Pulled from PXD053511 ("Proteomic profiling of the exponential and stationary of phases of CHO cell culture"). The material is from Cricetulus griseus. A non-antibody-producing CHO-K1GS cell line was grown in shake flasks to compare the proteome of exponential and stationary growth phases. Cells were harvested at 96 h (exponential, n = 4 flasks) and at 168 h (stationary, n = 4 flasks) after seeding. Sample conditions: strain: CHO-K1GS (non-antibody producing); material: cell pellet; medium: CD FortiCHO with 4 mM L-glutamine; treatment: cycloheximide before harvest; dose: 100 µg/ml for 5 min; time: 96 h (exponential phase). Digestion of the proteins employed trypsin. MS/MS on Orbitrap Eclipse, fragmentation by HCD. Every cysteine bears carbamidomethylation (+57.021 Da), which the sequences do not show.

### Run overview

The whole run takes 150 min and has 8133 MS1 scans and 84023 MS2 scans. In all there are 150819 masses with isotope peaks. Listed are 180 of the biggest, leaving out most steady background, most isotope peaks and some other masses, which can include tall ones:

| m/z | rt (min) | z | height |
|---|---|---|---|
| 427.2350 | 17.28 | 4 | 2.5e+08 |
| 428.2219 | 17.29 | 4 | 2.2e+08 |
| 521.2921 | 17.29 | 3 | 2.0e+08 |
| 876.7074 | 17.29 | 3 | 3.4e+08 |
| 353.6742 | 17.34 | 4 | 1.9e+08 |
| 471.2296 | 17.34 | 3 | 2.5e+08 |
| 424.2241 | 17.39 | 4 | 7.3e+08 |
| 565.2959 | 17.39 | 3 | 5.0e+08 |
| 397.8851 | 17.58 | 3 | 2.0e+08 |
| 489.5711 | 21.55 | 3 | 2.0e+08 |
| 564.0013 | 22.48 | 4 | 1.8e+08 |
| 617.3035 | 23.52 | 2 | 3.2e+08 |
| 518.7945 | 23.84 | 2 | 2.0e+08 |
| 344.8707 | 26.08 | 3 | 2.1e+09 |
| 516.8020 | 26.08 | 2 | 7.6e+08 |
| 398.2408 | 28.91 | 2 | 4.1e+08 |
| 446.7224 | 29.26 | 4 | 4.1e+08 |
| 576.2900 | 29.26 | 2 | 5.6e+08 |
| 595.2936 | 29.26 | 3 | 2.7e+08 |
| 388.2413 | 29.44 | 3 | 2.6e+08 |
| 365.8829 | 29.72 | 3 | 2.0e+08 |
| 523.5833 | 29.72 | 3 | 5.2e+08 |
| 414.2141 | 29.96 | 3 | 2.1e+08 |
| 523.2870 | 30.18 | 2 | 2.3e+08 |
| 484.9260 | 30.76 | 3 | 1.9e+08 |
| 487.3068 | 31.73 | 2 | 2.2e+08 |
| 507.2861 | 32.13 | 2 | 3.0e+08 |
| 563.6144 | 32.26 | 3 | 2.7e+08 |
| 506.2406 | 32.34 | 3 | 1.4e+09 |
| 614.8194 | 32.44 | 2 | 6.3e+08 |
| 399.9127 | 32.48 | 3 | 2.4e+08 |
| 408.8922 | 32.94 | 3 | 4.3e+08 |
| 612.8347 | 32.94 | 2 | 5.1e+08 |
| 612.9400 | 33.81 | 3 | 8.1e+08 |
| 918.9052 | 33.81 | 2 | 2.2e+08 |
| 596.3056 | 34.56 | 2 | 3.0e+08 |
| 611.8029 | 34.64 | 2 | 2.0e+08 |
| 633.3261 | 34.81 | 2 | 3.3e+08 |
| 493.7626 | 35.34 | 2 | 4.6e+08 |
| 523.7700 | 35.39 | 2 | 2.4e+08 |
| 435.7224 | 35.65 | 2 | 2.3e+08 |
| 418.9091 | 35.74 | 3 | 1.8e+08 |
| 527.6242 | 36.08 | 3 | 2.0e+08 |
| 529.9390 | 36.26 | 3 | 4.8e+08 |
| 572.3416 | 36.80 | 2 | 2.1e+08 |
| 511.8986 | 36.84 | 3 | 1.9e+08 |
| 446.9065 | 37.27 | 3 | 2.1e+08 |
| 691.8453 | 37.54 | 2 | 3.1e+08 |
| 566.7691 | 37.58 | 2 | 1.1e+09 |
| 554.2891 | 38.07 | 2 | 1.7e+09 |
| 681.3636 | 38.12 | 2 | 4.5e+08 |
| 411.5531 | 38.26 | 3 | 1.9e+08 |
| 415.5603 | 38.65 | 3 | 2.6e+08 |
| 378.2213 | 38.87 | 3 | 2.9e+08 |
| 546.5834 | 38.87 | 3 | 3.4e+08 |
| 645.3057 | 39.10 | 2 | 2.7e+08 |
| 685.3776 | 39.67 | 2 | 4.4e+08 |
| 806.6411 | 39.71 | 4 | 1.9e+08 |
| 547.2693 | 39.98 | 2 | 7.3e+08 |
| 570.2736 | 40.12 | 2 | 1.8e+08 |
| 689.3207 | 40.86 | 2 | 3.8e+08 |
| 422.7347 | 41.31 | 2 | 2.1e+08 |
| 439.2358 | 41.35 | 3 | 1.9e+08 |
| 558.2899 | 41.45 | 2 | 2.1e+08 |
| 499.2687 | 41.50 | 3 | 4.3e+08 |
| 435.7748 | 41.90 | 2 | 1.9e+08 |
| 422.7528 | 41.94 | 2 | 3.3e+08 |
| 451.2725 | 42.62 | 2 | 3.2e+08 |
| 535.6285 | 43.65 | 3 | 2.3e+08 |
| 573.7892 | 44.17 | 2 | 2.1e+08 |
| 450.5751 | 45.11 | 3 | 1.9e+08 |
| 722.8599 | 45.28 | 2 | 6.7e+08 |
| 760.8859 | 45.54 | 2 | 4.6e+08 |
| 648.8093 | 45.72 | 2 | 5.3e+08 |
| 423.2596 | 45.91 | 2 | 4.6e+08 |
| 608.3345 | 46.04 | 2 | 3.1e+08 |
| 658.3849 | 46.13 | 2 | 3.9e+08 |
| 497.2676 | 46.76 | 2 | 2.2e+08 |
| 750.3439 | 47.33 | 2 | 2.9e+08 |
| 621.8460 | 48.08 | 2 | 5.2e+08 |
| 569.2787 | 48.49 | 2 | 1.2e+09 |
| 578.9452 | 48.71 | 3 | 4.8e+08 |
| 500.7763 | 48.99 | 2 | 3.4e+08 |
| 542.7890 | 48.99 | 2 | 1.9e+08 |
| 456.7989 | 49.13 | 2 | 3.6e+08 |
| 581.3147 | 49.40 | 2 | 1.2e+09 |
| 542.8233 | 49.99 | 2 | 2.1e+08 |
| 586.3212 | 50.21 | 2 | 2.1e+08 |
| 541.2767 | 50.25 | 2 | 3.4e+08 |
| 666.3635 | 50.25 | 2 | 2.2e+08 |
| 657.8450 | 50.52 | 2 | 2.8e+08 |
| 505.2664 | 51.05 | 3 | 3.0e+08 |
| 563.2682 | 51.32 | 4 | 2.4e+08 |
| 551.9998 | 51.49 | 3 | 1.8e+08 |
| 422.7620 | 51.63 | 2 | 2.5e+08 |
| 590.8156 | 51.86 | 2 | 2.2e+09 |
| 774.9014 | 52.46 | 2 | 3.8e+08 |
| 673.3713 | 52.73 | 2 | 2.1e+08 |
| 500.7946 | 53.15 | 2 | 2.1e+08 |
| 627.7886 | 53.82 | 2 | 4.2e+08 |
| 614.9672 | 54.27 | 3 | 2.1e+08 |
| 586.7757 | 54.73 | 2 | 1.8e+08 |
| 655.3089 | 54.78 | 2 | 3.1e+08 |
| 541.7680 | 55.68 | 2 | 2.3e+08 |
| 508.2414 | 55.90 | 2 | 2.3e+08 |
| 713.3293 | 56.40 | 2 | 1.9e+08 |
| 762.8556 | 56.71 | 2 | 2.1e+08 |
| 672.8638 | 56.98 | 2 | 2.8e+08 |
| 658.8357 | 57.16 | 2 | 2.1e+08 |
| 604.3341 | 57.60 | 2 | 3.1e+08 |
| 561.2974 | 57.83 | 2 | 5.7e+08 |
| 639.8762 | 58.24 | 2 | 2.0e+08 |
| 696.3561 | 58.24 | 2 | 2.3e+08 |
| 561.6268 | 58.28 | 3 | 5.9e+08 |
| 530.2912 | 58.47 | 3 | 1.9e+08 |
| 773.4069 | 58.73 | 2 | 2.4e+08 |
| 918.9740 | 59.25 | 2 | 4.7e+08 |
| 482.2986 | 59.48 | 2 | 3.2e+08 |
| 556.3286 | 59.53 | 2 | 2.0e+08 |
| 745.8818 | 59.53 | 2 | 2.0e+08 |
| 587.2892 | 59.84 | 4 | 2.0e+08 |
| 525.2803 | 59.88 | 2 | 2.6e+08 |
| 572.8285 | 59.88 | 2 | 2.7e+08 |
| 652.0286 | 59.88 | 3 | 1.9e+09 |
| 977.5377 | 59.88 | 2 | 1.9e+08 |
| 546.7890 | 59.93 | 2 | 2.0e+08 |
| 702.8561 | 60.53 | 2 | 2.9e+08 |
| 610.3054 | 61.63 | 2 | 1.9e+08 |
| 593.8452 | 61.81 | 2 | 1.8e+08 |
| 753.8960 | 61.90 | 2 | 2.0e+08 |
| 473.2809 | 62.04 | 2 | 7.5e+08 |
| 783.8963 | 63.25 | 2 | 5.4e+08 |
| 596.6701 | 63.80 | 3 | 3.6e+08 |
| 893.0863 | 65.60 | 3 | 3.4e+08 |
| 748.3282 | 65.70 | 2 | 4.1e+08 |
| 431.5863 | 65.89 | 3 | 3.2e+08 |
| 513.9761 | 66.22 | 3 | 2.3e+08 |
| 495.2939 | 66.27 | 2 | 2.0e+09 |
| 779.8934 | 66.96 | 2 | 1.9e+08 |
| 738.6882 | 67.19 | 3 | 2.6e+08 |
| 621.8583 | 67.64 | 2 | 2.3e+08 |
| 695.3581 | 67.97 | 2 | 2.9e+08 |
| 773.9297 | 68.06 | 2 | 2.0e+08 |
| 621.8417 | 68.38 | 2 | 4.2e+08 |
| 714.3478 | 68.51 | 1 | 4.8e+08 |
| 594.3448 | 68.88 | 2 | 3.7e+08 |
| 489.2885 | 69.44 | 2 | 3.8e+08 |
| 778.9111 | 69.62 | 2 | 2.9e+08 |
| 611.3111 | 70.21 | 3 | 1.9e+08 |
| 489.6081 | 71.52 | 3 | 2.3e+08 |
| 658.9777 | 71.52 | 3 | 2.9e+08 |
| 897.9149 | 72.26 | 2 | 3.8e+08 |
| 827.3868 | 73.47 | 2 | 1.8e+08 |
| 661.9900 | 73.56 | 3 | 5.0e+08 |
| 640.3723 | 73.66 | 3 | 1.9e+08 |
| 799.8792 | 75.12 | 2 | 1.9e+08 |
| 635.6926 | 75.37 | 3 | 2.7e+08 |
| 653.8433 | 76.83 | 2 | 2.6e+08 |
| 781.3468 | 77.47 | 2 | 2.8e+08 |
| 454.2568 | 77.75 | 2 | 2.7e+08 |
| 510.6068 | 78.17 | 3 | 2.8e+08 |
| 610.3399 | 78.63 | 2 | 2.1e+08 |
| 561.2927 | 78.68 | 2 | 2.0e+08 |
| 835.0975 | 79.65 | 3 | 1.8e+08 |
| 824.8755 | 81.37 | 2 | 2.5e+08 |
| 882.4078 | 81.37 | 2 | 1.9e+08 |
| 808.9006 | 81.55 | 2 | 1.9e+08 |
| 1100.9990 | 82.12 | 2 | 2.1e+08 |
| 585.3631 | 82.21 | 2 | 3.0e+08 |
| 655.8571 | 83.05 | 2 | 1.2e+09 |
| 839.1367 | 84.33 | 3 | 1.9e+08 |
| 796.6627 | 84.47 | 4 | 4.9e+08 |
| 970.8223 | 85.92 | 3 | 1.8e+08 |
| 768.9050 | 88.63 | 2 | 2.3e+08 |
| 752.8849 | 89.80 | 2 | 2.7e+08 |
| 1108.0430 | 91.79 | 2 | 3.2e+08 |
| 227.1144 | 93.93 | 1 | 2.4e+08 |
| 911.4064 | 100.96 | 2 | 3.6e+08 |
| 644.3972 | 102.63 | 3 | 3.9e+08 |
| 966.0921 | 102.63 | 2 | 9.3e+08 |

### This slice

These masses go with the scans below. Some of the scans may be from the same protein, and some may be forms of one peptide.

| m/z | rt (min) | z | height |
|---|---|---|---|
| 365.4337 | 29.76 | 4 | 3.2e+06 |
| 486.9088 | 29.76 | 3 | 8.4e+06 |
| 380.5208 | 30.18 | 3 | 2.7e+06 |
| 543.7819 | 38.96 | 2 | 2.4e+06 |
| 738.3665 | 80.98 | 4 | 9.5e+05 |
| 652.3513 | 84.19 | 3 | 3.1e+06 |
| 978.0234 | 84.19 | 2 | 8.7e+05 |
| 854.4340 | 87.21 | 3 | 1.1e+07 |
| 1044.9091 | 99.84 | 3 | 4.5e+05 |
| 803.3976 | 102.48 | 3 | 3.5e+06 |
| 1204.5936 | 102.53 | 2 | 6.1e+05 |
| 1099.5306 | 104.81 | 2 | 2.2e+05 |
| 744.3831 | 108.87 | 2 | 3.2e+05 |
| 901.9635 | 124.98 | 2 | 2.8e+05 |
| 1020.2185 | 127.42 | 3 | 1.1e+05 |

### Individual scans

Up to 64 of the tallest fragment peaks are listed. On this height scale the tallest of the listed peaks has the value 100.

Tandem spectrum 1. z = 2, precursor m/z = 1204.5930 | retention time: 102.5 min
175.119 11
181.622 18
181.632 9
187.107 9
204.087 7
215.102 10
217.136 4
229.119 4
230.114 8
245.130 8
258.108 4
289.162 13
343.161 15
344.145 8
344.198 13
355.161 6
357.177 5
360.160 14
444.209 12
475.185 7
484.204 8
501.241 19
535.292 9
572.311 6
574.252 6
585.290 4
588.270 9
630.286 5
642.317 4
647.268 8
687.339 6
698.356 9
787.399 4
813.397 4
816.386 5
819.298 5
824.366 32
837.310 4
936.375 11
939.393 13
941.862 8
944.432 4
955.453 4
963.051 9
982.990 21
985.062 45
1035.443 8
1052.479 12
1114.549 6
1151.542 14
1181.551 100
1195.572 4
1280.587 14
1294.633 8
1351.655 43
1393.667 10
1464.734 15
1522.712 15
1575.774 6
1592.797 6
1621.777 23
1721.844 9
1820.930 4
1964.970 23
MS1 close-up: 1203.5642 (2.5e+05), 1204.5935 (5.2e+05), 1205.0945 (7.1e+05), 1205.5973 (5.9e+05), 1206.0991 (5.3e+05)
Best candidate: DVQTPFVVELEVLDGHEPDGGR
Estimated confidence: 99%
Source protein: Acyl-coenzyme A thioesterase 1 (LOC100772859, A0A8C2LJS3)
Peaks accounted for: 824.37 y8; 1621.78 y15; 1964.97 y18; 982.99 y18++; 501.24 y5; 343.16 b3; 1522.71 y14; 1151.54 y11; 1280.59 y12; 289.16 y3; 344.20 PFV internal; 939.39 y9; 444.21 b4; 1052.48 y10; 175.12 y1; 215.10 b2; 1393.67 y13; 187.11 a2; 1035.44 y10-NH3; 572.31 PFVVE internal; 630.29 y6; 787.40 b7

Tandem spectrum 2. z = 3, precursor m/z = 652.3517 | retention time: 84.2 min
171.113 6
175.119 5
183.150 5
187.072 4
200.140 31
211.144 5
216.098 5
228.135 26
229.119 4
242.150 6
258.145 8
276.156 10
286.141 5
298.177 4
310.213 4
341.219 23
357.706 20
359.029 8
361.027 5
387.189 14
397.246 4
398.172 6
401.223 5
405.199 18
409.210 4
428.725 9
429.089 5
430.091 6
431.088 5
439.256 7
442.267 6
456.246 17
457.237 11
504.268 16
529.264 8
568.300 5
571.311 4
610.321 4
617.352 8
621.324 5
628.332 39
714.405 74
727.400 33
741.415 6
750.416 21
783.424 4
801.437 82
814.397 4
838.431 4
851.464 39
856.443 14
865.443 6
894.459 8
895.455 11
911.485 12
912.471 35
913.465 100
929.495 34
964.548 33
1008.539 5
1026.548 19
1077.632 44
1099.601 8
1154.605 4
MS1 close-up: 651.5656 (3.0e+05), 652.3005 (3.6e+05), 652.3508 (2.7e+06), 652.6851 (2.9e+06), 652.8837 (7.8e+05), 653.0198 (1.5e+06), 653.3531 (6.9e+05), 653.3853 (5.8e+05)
Best candidate: DGLKDVVEGLQSPLVEEK
Estimated confidence: 99%
Source protein: a variant or close relative of Acyl-coenzyme A thioesterase 1 (LOC100772859, A0A8C2LJS3)
Peaks accounted for: 913.47 b9; 801.44 y7; 714.41 y6; 628.33 b6; 912.47 y8-NH3; 929.50 y8; 727.40 b7; 357.71 y6++; 1026.55 b10; 405.20 y3; 456.25 y8-H2O++; 504.27 y4; 387.19 y3-H2O; 856.44 b8; 911.49 y8-H2O; 895.46 b9-H2O; 457.24 b9++; 276.16 y2; 428.73 b8++; 617.35 y5; 258.15 a3; 529.26 b5; 1099.60 y10; 439.26 PLVE internal; 242.15 LQ internal; 442.27 KDVV internal; 171.11 GL internal; 216.10 QS internal; 621.32 b12++; 401.22 y7++; 211.14 PL internal; 568.30 PLVEE internal; 286.14 b3; 1008.54 b10-H2O; 183.15 PL-CO internal; 1154.61 b11; 310.21 PLV internal; 838.43 b8-H2O; 187.07 EG internal; 298.18 SPL internal; 783.42 y7-H2O; 229.12 VE internal; 397.25 SPLV internal; 610.32 b6-H2O
Likely co-fragmented peptide: NILLTGATGFLGK, charge 2, m/z 652.88; its peaks: 228.14 b2; 341.22 b3; 750.42 y8; 851.46 y9; 964.55 y10; 1077.63 y11

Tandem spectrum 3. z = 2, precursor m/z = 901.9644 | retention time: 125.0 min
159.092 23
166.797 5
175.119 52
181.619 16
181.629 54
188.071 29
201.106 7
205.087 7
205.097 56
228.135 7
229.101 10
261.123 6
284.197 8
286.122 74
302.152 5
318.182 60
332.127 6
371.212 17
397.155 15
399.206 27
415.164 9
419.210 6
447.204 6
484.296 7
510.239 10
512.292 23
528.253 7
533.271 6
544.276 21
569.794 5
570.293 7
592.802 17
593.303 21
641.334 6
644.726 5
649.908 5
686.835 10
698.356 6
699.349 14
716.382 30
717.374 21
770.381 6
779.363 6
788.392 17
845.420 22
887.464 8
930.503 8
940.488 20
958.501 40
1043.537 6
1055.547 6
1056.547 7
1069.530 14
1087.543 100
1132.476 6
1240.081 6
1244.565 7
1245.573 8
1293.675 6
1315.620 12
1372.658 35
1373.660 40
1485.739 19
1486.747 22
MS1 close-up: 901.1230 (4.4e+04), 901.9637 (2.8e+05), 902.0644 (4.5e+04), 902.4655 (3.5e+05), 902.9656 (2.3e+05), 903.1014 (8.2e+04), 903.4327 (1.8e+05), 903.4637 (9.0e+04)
Best candidate: APSLGGSFAGIEPMGLLW
Estimated confidence: 98%
Source protein: a variant or close relative of Acyl-coenzyme A thioesterase 1 (LOC100772859, A0A8C2LJS3)
Peaks accounted for: 1087.54 b12; 286.12 PMG internal; 318.18 y2; 205.10 y1; 1373.66 b15 isotope; 958.50 b11; 1372.66 b15; 716.38 y6; 399.21 PMGL internal; 159.09 imm. W; 512.29 PMGLL internal; 1486.75 b16 isotope; 845.42 b10; 940.49 b11-H2O; 1485.74 b16; 788.39 b9; 1069.53 b12-H2O; 699.35 b8-H2O; 1315.62 b14; 229.10 PM internal; 415.16 EPMG internal; 930.50 a11; 284.20 GLL internal; 201.11 PM-CO internal; 228.14 a3; 570.29 b7; 770.38 b9-H2O; 302.15 MGL internal

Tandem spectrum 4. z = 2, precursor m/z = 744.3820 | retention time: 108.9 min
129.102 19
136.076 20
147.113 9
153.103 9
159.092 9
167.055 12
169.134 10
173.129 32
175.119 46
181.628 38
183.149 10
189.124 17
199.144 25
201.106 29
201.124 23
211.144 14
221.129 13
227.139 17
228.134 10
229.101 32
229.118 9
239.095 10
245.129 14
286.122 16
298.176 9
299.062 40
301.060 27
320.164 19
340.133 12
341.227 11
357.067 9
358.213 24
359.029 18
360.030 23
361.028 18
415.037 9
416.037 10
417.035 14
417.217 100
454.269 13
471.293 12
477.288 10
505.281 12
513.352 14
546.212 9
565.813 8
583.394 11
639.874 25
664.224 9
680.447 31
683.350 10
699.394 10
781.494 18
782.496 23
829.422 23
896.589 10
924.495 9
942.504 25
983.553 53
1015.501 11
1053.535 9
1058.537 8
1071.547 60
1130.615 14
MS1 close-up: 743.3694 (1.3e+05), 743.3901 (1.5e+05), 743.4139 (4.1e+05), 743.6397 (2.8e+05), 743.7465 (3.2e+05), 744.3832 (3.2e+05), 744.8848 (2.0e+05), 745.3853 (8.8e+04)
Best candidate: APALGGSFAGIEPMGL
Estimated confidence: 90%
Source protein: Acyl-coenzyme A thioesterase 1 (LOC100772859, A0A8C2LJS3)
Peaks accounted for: 417.22 y4; 1071.55 b12; 942.50 b11; 829.42 b10; 320.16 y3; 189.12 y2; 286.12 PMG internal; 683.35 b8-H2O; 228.13 LGG internal; 924.50 b11-H2O; 1053.54 b12-H2O

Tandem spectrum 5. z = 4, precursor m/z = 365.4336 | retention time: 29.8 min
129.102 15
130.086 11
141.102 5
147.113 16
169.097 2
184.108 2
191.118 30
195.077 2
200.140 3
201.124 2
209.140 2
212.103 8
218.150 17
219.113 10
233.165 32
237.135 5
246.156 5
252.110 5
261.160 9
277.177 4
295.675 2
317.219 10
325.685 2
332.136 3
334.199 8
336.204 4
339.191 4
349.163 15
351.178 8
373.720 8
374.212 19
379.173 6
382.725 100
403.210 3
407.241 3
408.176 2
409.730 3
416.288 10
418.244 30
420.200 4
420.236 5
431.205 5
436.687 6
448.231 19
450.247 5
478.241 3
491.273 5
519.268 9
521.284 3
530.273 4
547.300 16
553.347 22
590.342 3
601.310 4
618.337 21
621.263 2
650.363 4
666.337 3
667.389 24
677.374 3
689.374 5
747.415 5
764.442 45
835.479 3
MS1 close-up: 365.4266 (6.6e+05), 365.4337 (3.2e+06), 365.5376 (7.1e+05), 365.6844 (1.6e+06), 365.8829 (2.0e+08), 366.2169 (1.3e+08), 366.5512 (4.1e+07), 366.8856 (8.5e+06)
Best candidate: YRADDHGGLDLAR
Estimated confidence: 90%
Source protein: Acyl-coenzyme A thioesterase 1 (LOC100772859, A0A8C2LJS3)
Peaks accounted for: 436.69 b8++; 246.16 y2; 408.18 b7++; 621.26 b5
Likely co-fragmented peptide: IFAPNHVVAK, charge 3, m/z 365.88; its peaks: 147.11 y1; 218.15 y2; 261.16 b2; 317.22 y3; 416.29 y4; 553.35 y5; 667.39 y6; 764.44 y7; 835.48 y8

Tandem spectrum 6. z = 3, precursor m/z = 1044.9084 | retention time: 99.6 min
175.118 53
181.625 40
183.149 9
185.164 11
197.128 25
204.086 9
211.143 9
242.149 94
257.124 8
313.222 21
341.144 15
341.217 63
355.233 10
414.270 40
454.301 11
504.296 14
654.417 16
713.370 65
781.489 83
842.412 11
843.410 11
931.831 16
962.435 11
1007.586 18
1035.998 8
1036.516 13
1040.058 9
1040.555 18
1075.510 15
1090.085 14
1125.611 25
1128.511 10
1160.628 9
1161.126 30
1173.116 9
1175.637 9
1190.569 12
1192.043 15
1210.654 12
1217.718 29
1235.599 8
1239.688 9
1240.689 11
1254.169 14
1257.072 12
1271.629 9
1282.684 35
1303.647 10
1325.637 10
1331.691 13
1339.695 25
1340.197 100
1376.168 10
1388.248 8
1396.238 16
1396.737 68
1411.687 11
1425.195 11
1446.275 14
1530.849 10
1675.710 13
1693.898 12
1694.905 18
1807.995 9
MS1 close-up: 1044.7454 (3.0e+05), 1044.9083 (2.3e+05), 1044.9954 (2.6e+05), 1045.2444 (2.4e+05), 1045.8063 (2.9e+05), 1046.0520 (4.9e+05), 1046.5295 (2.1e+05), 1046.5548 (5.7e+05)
Best candidate: AAVVINGSVAAVGN(deam)TIYYKDETIPPVSLLR as its M+1 isotope
Estimated confidence: 90%
Source protein: Acyl-coenzyme A thioesterase 1 (LOC100772859, A0A8C2LJS3)
Peaks accounted for: 1340.20 y25++ isotope; 242.15 b3; 781.49 y7; 1396.74 y26++ isotope; 341.22 b4; 175.12 y1; 1282.68 y24++; 1161.13 y21++; 1125.61 y20++; 1339.70 y25++; 313.22 a4; 1694.91 y14 isotope; 1040.56 y18++; 1396.24 y26++; 1254.17 y23++; 1090.09 y19++; 1210.65 y22++; 1693.90 y14; 454.30 b5; 1240.69 y11 isotope; 1530.85 y13; 1239.69 y11

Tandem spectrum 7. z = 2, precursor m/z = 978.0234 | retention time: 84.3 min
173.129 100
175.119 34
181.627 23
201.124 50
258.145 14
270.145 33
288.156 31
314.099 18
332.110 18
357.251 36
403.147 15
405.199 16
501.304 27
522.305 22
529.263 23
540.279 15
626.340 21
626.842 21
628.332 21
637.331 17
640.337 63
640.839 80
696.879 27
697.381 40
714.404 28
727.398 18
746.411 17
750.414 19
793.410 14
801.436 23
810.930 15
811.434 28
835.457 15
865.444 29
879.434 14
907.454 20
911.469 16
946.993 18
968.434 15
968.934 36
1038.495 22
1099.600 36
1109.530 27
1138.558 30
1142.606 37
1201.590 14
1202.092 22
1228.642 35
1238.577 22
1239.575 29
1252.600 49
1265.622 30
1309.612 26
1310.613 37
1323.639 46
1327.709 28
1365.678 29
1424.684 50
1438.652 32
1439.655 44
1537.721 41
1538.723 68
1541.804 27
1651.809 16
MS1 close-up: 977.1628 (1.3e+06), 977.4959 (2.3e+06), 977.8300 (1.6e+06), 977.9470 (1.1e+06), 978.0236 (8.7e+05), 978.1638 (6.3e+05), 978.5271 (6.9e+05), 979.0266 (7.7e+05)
The same neutral mass as scan 2, at another charge and at about the same time. Shared peaks include that scan's b5, b6, b7, y3, y6, y7 and y10.
Best candidate: DGLKDVVEGLQSPLVEEK
Estimated confidence: 98%
Source protein: a variant or close relative of Acyl-coenzyme A thioesterase 1 (LOC100772859, A0A8C2LJS3)
Peaks accounted for: 697.38 y6-NH3; 1099.60 y10; 1228.64 y11; 1327.71 y12; 714.40 y6; 1541.80 y14; 801.44 y7; 529.26 b5; 628.33 b6; 727.40 b7; 405.20 y3; 835.46 y15++; 258.15 a3

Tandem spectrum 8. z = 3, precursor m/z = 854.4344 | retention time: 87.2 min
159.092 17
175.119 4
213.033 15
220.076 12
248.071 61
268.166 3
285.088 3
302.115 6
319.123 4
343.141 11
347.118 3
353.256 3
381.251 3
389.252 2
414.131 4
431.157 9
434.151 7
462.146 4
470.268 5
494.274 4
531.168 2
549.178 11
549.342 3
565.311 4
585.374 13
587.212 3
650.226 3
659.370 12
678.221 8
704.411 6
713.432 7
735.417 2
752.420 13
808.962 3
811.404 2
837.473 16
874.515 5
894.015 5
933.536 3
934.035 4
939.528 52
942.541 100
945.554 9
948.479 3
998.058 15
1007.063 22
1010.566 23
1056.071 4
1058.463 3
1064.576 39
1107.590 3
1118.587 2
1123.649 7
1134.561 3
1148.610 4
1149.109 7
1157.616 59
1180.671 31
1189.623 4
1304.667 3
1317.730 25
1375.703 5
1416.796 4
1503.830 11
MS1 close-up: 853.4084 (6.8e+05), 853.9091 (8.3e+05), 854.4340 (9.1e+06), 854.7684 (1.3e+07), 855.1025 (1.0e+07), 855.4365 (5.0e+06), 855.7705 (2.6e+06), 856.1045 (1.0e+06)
Best candidate: SCWDEPLGISVHGLAPEQPVTLR
Estimated confidence: 99%
Source protein: Acyl-coenzyme A thioesterase 1 (LOC100772859, A0A8C2LJS3)
Peaks accounted for: 942.54 y18++; 248.07 b2; 1157.62 y21++; 939.53 y8; 1064.58 y20++; 1180.67 y11; 1317.73 y12; 1010.57 y9; 1007.06 y19++; 159.09 imm. W; 837.47 y16++; 998.06 y19-H2O++; 752.42 y14++; 585.37 y5; 220.08 a2; 659.37 y12++; 549.18 b4; 1503.83 y14; 431.16 WDE internal; 678.22 b5; 713.43 y6; 1123.65 y10; 1149.11 y21-NH3++; 434.15 b3; 302.12 WD internal; 894.02 y17++; 470.27 y8++; 1416.80 y13; 462.15 CWD internal; 175.12 y1; 934.04 y18-NH3++; 319.12 CW-CO internal; 1056.07 y20-NH3++; 1148.61 y21-H2O++; 650.23 a5; 347.12 CW internal; 808.96 y15++; 381.25 PLGI internal; 933.54 y18-H2O++; 1058.46 b9; 268.17 PLG internal; 389.25 y3; 531.17 b4-H2O

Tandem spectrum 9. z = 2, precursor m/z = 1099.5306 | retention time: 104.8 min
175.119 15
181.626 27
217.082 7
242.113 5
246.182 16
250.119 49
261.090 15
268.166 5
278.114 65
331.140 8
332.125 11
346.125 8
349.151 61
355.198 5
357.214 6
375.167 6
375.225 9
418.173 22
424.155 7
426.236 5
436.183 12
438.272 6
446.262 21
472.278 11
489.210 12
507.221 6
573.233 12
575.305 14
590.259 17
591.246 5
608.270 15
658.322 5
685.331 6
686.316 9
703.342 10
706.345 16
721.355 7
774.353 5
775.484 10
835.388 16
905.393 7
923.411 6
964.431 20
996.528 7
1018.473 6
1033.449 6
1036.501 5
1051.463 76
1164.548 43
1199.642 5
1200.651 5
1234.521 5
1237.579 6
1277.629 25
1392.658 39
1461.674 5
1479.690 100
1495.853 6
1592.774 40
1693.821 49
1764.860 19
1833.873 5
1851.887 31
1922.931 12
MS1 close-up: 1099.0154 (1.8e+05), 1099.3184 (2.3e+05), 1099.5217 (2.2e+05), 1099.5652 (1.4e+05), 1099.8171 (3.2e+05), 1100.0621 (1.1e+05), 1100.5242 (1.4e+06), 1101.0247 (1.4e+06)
Best candidate: MEYFEEAVNYLLSHPEVK
Estimated confidence: 90%
Source protein: Acyl-coenzyme A thioesterase 1 (LOC100772859, A0A8C2LJS3)
Peaks accounted for: 246.18 y2; 261.09 b2; 472.28 y4; 375.23 y3; 424.16 b3; 357.21 y3-H2O; 1200.65 y10 isotope; 1199.64 y10
Likely co-fragmented peptide: NYASATLSDLLSEEMEAEVK, charge 2, m/z 1100.52; its peaks: 278.11 b2; 349.15 b3; 436.18 b4; 446.26 y4; 507.22 b5; 575.31 y5; 608.27 b6; 706.35 y6; 721.36 b7; 835.39 y7; 923.41 b9; 964.43 y8; 1036.50 b10; 1051.46 y9; 1164.55 y10; 1277.63 y11; 1392.66 y12; 1479.69 y13; 1592.77 y14; 1693.82 y15; 1764.86 y16; 1851.89 y17; 1922.93 y18

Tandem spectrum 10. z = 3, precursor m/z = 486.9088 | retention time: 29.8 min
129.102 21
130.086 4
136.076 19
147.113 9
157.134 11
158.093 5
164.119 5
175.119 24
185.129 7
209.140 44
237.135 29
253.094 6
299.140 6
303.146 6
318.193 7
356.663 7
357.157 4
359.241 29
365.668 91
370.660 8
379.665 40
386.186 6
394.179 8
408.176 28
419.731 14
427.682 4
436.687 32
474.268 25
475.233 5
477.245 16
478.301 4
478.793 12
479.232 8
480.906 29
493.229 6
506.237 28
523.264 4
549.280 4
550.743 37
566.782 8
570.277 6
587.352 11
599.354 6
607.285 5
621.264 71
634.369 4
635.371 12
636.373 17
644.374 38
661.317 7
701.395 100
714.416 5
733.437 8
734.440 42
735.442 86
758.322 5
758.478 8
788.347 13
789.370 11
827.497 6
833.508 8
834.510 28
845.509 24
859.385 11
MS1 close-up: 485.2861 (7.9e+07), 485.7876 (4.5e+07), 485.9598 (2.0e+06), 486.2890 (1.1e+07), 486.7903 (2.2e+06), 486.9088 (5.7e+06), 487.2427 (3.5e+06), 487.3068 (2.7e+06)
The same neutral mass as scan 5, in a different charge state and at about the same time. The peaks in common include that scan's b5, b7++ and b8++.
Best candidate: YRADDHGGLDLAR
Estimated confidence: 99%
Source protein: Acyl-coenzyme A thioesterase 1 (LOC100772859, A0A8C2LJS3)
Peaks accounted for: 701.40 y7; 621.26 b5; 379.67 b6++; 644.37 y6; 550.74 b10++; 436.69 b8++; 359.24 y3; 480.91 p-H2O+++; 506.24 b4; 408.18 b7++; 474.27 y4; 175.12 y1; 136.08 imm. Y; 477.25 y9++; 419.73 y8++; 587.35 y5; 157.13 LA-CO internal; 370.66 b6-H2O++; 185.13 LA internal; 570.28 y11++; 253.09 DH internal; 303.15 b2-NH3; 493.23 b9++; 607.29 b11++; 158.09 y1-NH3; 758.32 b6; 427.68 b8-H2O++

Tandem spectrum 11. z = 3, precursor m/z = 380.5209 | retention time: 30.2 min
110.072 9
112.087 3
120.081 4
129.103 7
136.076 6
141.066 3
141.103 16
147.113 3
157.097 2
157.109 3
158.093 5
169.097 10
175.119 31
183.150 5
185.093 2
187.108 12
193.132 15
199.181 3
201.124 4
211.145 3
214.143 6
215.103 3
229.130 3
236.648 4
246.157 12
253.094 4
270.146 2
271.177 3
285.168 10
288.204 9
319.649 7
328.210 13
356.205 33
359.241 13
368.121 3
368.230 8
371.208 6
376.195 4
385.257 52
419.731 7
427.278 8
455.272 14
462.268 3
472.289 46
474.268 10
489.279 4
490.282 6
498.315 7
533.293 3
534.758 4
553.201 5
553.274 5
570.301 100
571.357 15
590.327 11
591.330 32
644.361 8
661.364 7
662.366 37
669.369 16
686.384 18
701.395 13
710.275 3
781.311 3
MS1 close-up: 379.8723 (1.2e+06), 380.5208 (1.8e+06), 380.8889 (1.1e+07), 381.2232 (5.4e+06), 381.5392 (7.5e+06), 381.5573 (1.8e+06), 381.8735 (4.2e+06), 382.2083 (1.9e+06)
Compared with scan 10, the neutral mass is about 319.16 Da lighter. Recurring here: that scan's y1, y3, y4, y7 and y8++.
Best candidate: ADDHGGLDLAR
Estimated confidence: 99%
Source protein: Acyl-coenzyme A thioesterase 1 (LOC100772859, A0A8C2LJS3)
Peaks accounted for: 175.12 y1; 359.24 y3; 701.40 y7; 246.16 y2; 474.27 y4; 110.07 imm. H; 419.73 y8++; 158.09 y1-NH3; 553.20 b6; 534.76 y10++; 157.11 y1-H2O; 229.13 y2-NH3; 781.31 b8; 112.09 imm. R-NH3

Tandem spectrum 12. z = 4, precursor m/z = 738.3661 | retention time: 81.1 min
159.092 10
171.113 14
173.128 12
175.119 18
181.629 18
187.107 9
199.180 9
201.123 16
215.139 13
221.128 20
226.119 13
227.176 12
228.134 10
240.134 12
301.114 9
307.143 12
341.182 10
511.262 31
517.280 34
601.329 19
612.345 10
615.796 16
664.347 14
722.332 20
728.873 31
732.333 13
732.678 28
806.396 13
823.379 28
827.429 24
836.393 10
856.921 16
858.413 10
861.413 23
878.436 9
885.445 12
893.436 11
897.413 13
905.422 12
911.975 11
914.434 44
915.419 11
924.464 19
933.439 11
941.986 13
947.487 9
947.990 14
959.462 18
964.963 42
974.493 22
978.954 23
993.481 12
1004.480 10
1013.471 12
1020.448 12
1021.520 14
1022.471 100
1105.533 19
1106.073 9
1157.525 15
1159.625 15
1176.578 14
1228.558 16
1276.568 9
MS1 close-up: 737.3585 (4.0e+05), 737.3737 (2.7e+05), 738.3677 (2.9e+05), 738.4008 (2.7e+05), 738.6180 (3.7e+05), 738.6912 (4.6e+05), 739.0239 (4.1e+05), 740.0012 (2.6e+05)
Best candidate: EKPQIICYPEAGHYIEPPYFPLCK as its M+1 isotope
Estimated confidence: 90%
Source protein: a variant or close relative of Acyl-coenzyme A thioesterase 1 (LOC100772859, A0A8C2LJS3)
Peaks accounted for: 964.96 b16++; 517.28 y4; 511.26 y8++; 924.46 y7; 959.46 y16++; 664.35 y5; 1021.52 y8; 240.13 b2-H2O; 307.14 y2

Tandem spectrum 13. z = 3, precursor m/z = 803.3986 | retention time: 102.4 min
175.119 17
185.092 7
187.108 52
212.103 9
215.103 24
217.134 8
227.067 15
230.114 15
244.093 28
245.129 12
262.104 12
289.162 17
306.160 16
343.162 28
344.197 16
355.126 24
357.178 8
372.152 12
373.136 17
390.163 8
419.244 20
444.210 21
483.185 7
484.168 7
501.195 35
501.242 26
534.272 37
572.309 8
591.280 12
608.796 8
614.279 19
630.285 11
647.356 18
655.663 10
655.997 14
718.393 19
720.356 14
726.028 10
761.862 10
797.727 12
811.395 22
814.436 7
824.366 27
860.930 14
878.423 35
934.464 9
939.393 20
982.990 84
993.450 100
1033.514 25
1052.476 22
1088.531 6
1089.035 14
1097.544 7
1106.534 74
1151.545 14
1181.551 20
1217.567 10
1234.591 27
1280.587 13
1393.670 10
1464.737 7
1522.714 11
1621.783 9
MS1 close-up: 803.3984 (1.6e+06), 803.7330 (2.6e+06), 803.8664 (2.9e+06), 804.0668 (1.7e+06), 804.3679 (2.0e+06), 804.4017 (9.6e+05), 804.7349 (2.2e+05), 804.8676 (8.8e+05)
Same neutral mass as scan 1, in a different charge state and at about the same time. Recurring here: that scan's y9, y10, y11, y12, y13, y14, y15 and y18++.
Best candidate: DVQTPFVVELEVLDGHEPDGGR
Estimated confidence: 99%
Source protein: Acyl-coenzyme A thioesterase 1 (LOC100772859, A0A8C2LJS3)
Peaks accounted for: 982.99 y18++; 187.11 a2; 343.16 b3; 824.37 y8; 501.24 y5; 1033.51 y19++; 215.10 b2; 811.40 y15++; 1052.48 y10; 444.21 b4; 939.39 y9; 289.16 y3; 175.12 y1; 344.20 PFV internal; 230.11 QT internal; 1089.04 b20++; 860.93 y16++; 1151.55 y11; 1280.59 y12; 797.73 p-NH3+++; 245.13 PF internal; 1522.71 y14; 630.29 y6; 761.86 y14++; 1393.67 y13; 212.10 QT-H2O internal; 934.46 y17++; 1621.78 y15; 572.31 PFVVE internal; 217.13 PF-CO internal; 1097.54 y20++; 1088.53 y20-H2O++

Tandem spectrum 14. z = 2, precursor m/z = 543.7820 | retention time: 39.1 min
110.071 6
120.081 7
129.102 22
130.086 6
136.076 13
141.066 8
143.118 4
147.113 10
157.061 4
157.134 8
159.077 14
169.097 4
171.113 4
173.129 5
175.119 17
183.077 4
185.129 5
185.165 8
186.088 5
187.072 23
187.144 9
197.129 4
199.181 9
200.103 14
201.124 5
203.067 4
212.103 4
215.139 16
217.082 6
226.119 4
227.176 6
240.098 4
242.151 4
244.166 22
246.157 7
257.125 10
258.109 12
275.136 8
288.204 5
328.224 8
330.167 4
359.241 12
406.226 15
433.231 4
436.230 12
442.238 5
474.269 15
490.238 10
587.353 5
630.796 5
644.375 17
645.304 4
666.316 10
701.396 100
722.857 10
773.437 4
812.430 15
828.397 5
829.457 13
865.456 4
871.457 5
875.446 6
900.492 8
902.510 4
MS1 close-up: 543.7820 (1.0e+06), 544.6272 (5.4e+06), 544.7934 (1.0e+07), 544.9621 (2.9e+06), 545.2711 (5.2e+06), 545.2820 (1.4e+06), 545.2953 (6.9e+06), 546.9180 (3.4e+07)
Best candidate: ADAQGGLDLAR
Estimated confidence: 99%
Source protein: a variant or close relative of Acyl-coenzyme A thioesterase 1 (LOC100772859, A0A8C2LJS3)
Peaks accounted for: 701.40 y7; 187.07 b2; 644.38 y6; 175.12 y1; 406.23 y8-H2O++; 812.43 y8-NH3; 474.27 y4; 159.08 a2; 200.10 AQ internal; 829.46 y8; 258.11 b3; 359.24 y3; 257.13 AQG internal; 900.49 y9; 157.13 LA-CO internal; 246.16 y2; 185.13 LA internal; 587.35 y5; 186.09 QG internal; 442.24 y9-NH3++; 143.12 GL-CO internal; 240.10 b3-H2O; 171.11 GL internal

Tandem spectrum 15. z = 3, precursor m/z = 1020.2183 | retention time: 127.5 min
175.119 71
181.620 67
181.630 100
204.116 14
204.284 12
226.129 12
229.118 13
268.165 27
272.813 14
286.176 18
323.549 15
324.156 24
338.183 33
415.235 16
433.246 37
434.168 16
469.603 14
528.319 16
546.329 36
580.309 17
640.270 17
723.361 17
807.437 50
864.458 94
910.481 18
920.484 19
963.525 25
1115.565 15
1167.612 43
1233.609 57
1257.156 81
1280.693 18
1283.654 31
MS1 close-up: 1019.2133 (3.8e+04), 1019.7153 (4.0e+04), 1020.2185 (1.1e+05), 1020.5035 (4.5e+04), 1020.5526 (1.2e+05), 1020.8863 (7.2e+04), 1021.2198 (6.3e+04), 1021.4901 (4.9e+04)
Best candidate: ATLFLPPEPGPYPGILDLFGVGGGLLEYR
Estimated confidence: 90%
Source protein: Acyl-coenzyme A thioesterase 1 (LOC100772859, A0A8C2LJS3)
Peaks accounted for: 864.46 y8; 1257.16 y24++; 175.12 y1; 807.44 y7; 1167.61 y11; 433.25 b4; 546.33 b5; 338.18 y2; 268.17 b3-H2O; 963.53 y9; 324.16 PPE internal; 286.18 b3; 1280.69 y12; 580.31 y4; 415.24 b4-H2O; 528.32 b5-H2O; 229.12 LD internal

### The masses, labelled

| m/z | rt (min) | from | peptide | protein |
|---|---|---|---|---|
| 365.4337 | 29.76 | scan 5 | YRADDHGGLDLAR | Acyl-coenzyme A thioesterase 1 (A0A8C2LJS3) |
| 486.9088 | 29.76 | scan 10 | YRADDHGGLDLAR | Acyl-coenzyme A thioesterase 1 (A0A8C2LJS3) |
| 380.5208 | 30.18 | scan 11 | ADDHGGLDLAR | Acyl-coenzyme A thioesterase 1 (A0A8C2LJS3) |
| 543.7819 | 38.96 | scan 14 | ADAQGGLDLAR | a variant or close relative of Acyl-coenzyme A thioesterase 1 (A0A8C2LJS3) |
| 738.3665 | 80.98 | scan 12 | EKPQIICYPEAGHYIEPPYFPLCK as its M+1 isotope | a variant or close relative of Acyl-coenzyme A thioesterase 1 (A0A8C2LJS3) |
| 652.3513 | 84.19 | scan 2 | DGLKDVVEGLQSPLVEEK | a variant or close relative of Acyl-coenzyme A thioesterase 1 (A0A8C2LJS3) |
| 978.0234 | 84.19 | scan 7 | DGLKDVVEGLQSPLVEEK | a variant or close relative of Acyl-coenzyme A thioesterase 1 (A0A8C2LJS3) |
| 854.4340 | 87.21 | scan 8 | SCWDEPLGISVHGLAPEQPVTLR | Acyl-coenzyme A thioesterase 1 (A0A8C2LJS3) |
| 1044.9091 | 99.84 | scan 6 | AAVVINGSVAAVGN(deam)TIYYKDETIPPVSLLR as its M+1 isotope | Acyl-coenzyme A thioesterase 1 (A0A8C2LJS3) |
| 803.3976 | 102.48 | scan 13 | DVQTPFVVELEVLDGHEPDGGR | Acyl-coenzyme A thioesterase 1 (A0A8C2LJS3) |
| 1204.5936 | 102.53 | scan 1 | DVQTPFVVELEVLDGHEPDGGR | Acyl-coenzyme A thioesterase 1 (A0A8C2LJS3) |
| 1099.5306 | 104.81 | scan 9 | MEYFEEAVNYLLSHPEVK | Acyl-coenzyme A thioesterase 1 (A0A8C2LJS3) |
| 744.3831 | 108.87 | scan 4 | APALGGSFAGIEPMGL | Acyl-coenzyme A thioesterase 1 (A0A8C2LJS3) |
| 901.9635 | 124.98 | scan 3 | APSLGGSFAGIEPMGLLW | a variant or close relative of Acyl-coenzyme A thioesterase 1 (A0A8C2LJS3) |
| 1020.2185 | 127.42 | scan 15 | ATLFLPPEPGPYPGILDLFGVGGGLLEYR | Acyl-coenzyme A thioesterase 1 (A0A8C2LJS3) |

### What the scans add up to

- Scans 1, 2, 3, 4, 5, 6, 7, 8, 9, 10, 11, 12, 13, 14 and 15: 12 peptides of Acyl-coenzyme A thioesterase 1 (LOC100772859, A0A8C2LJS3) or of its close relatives.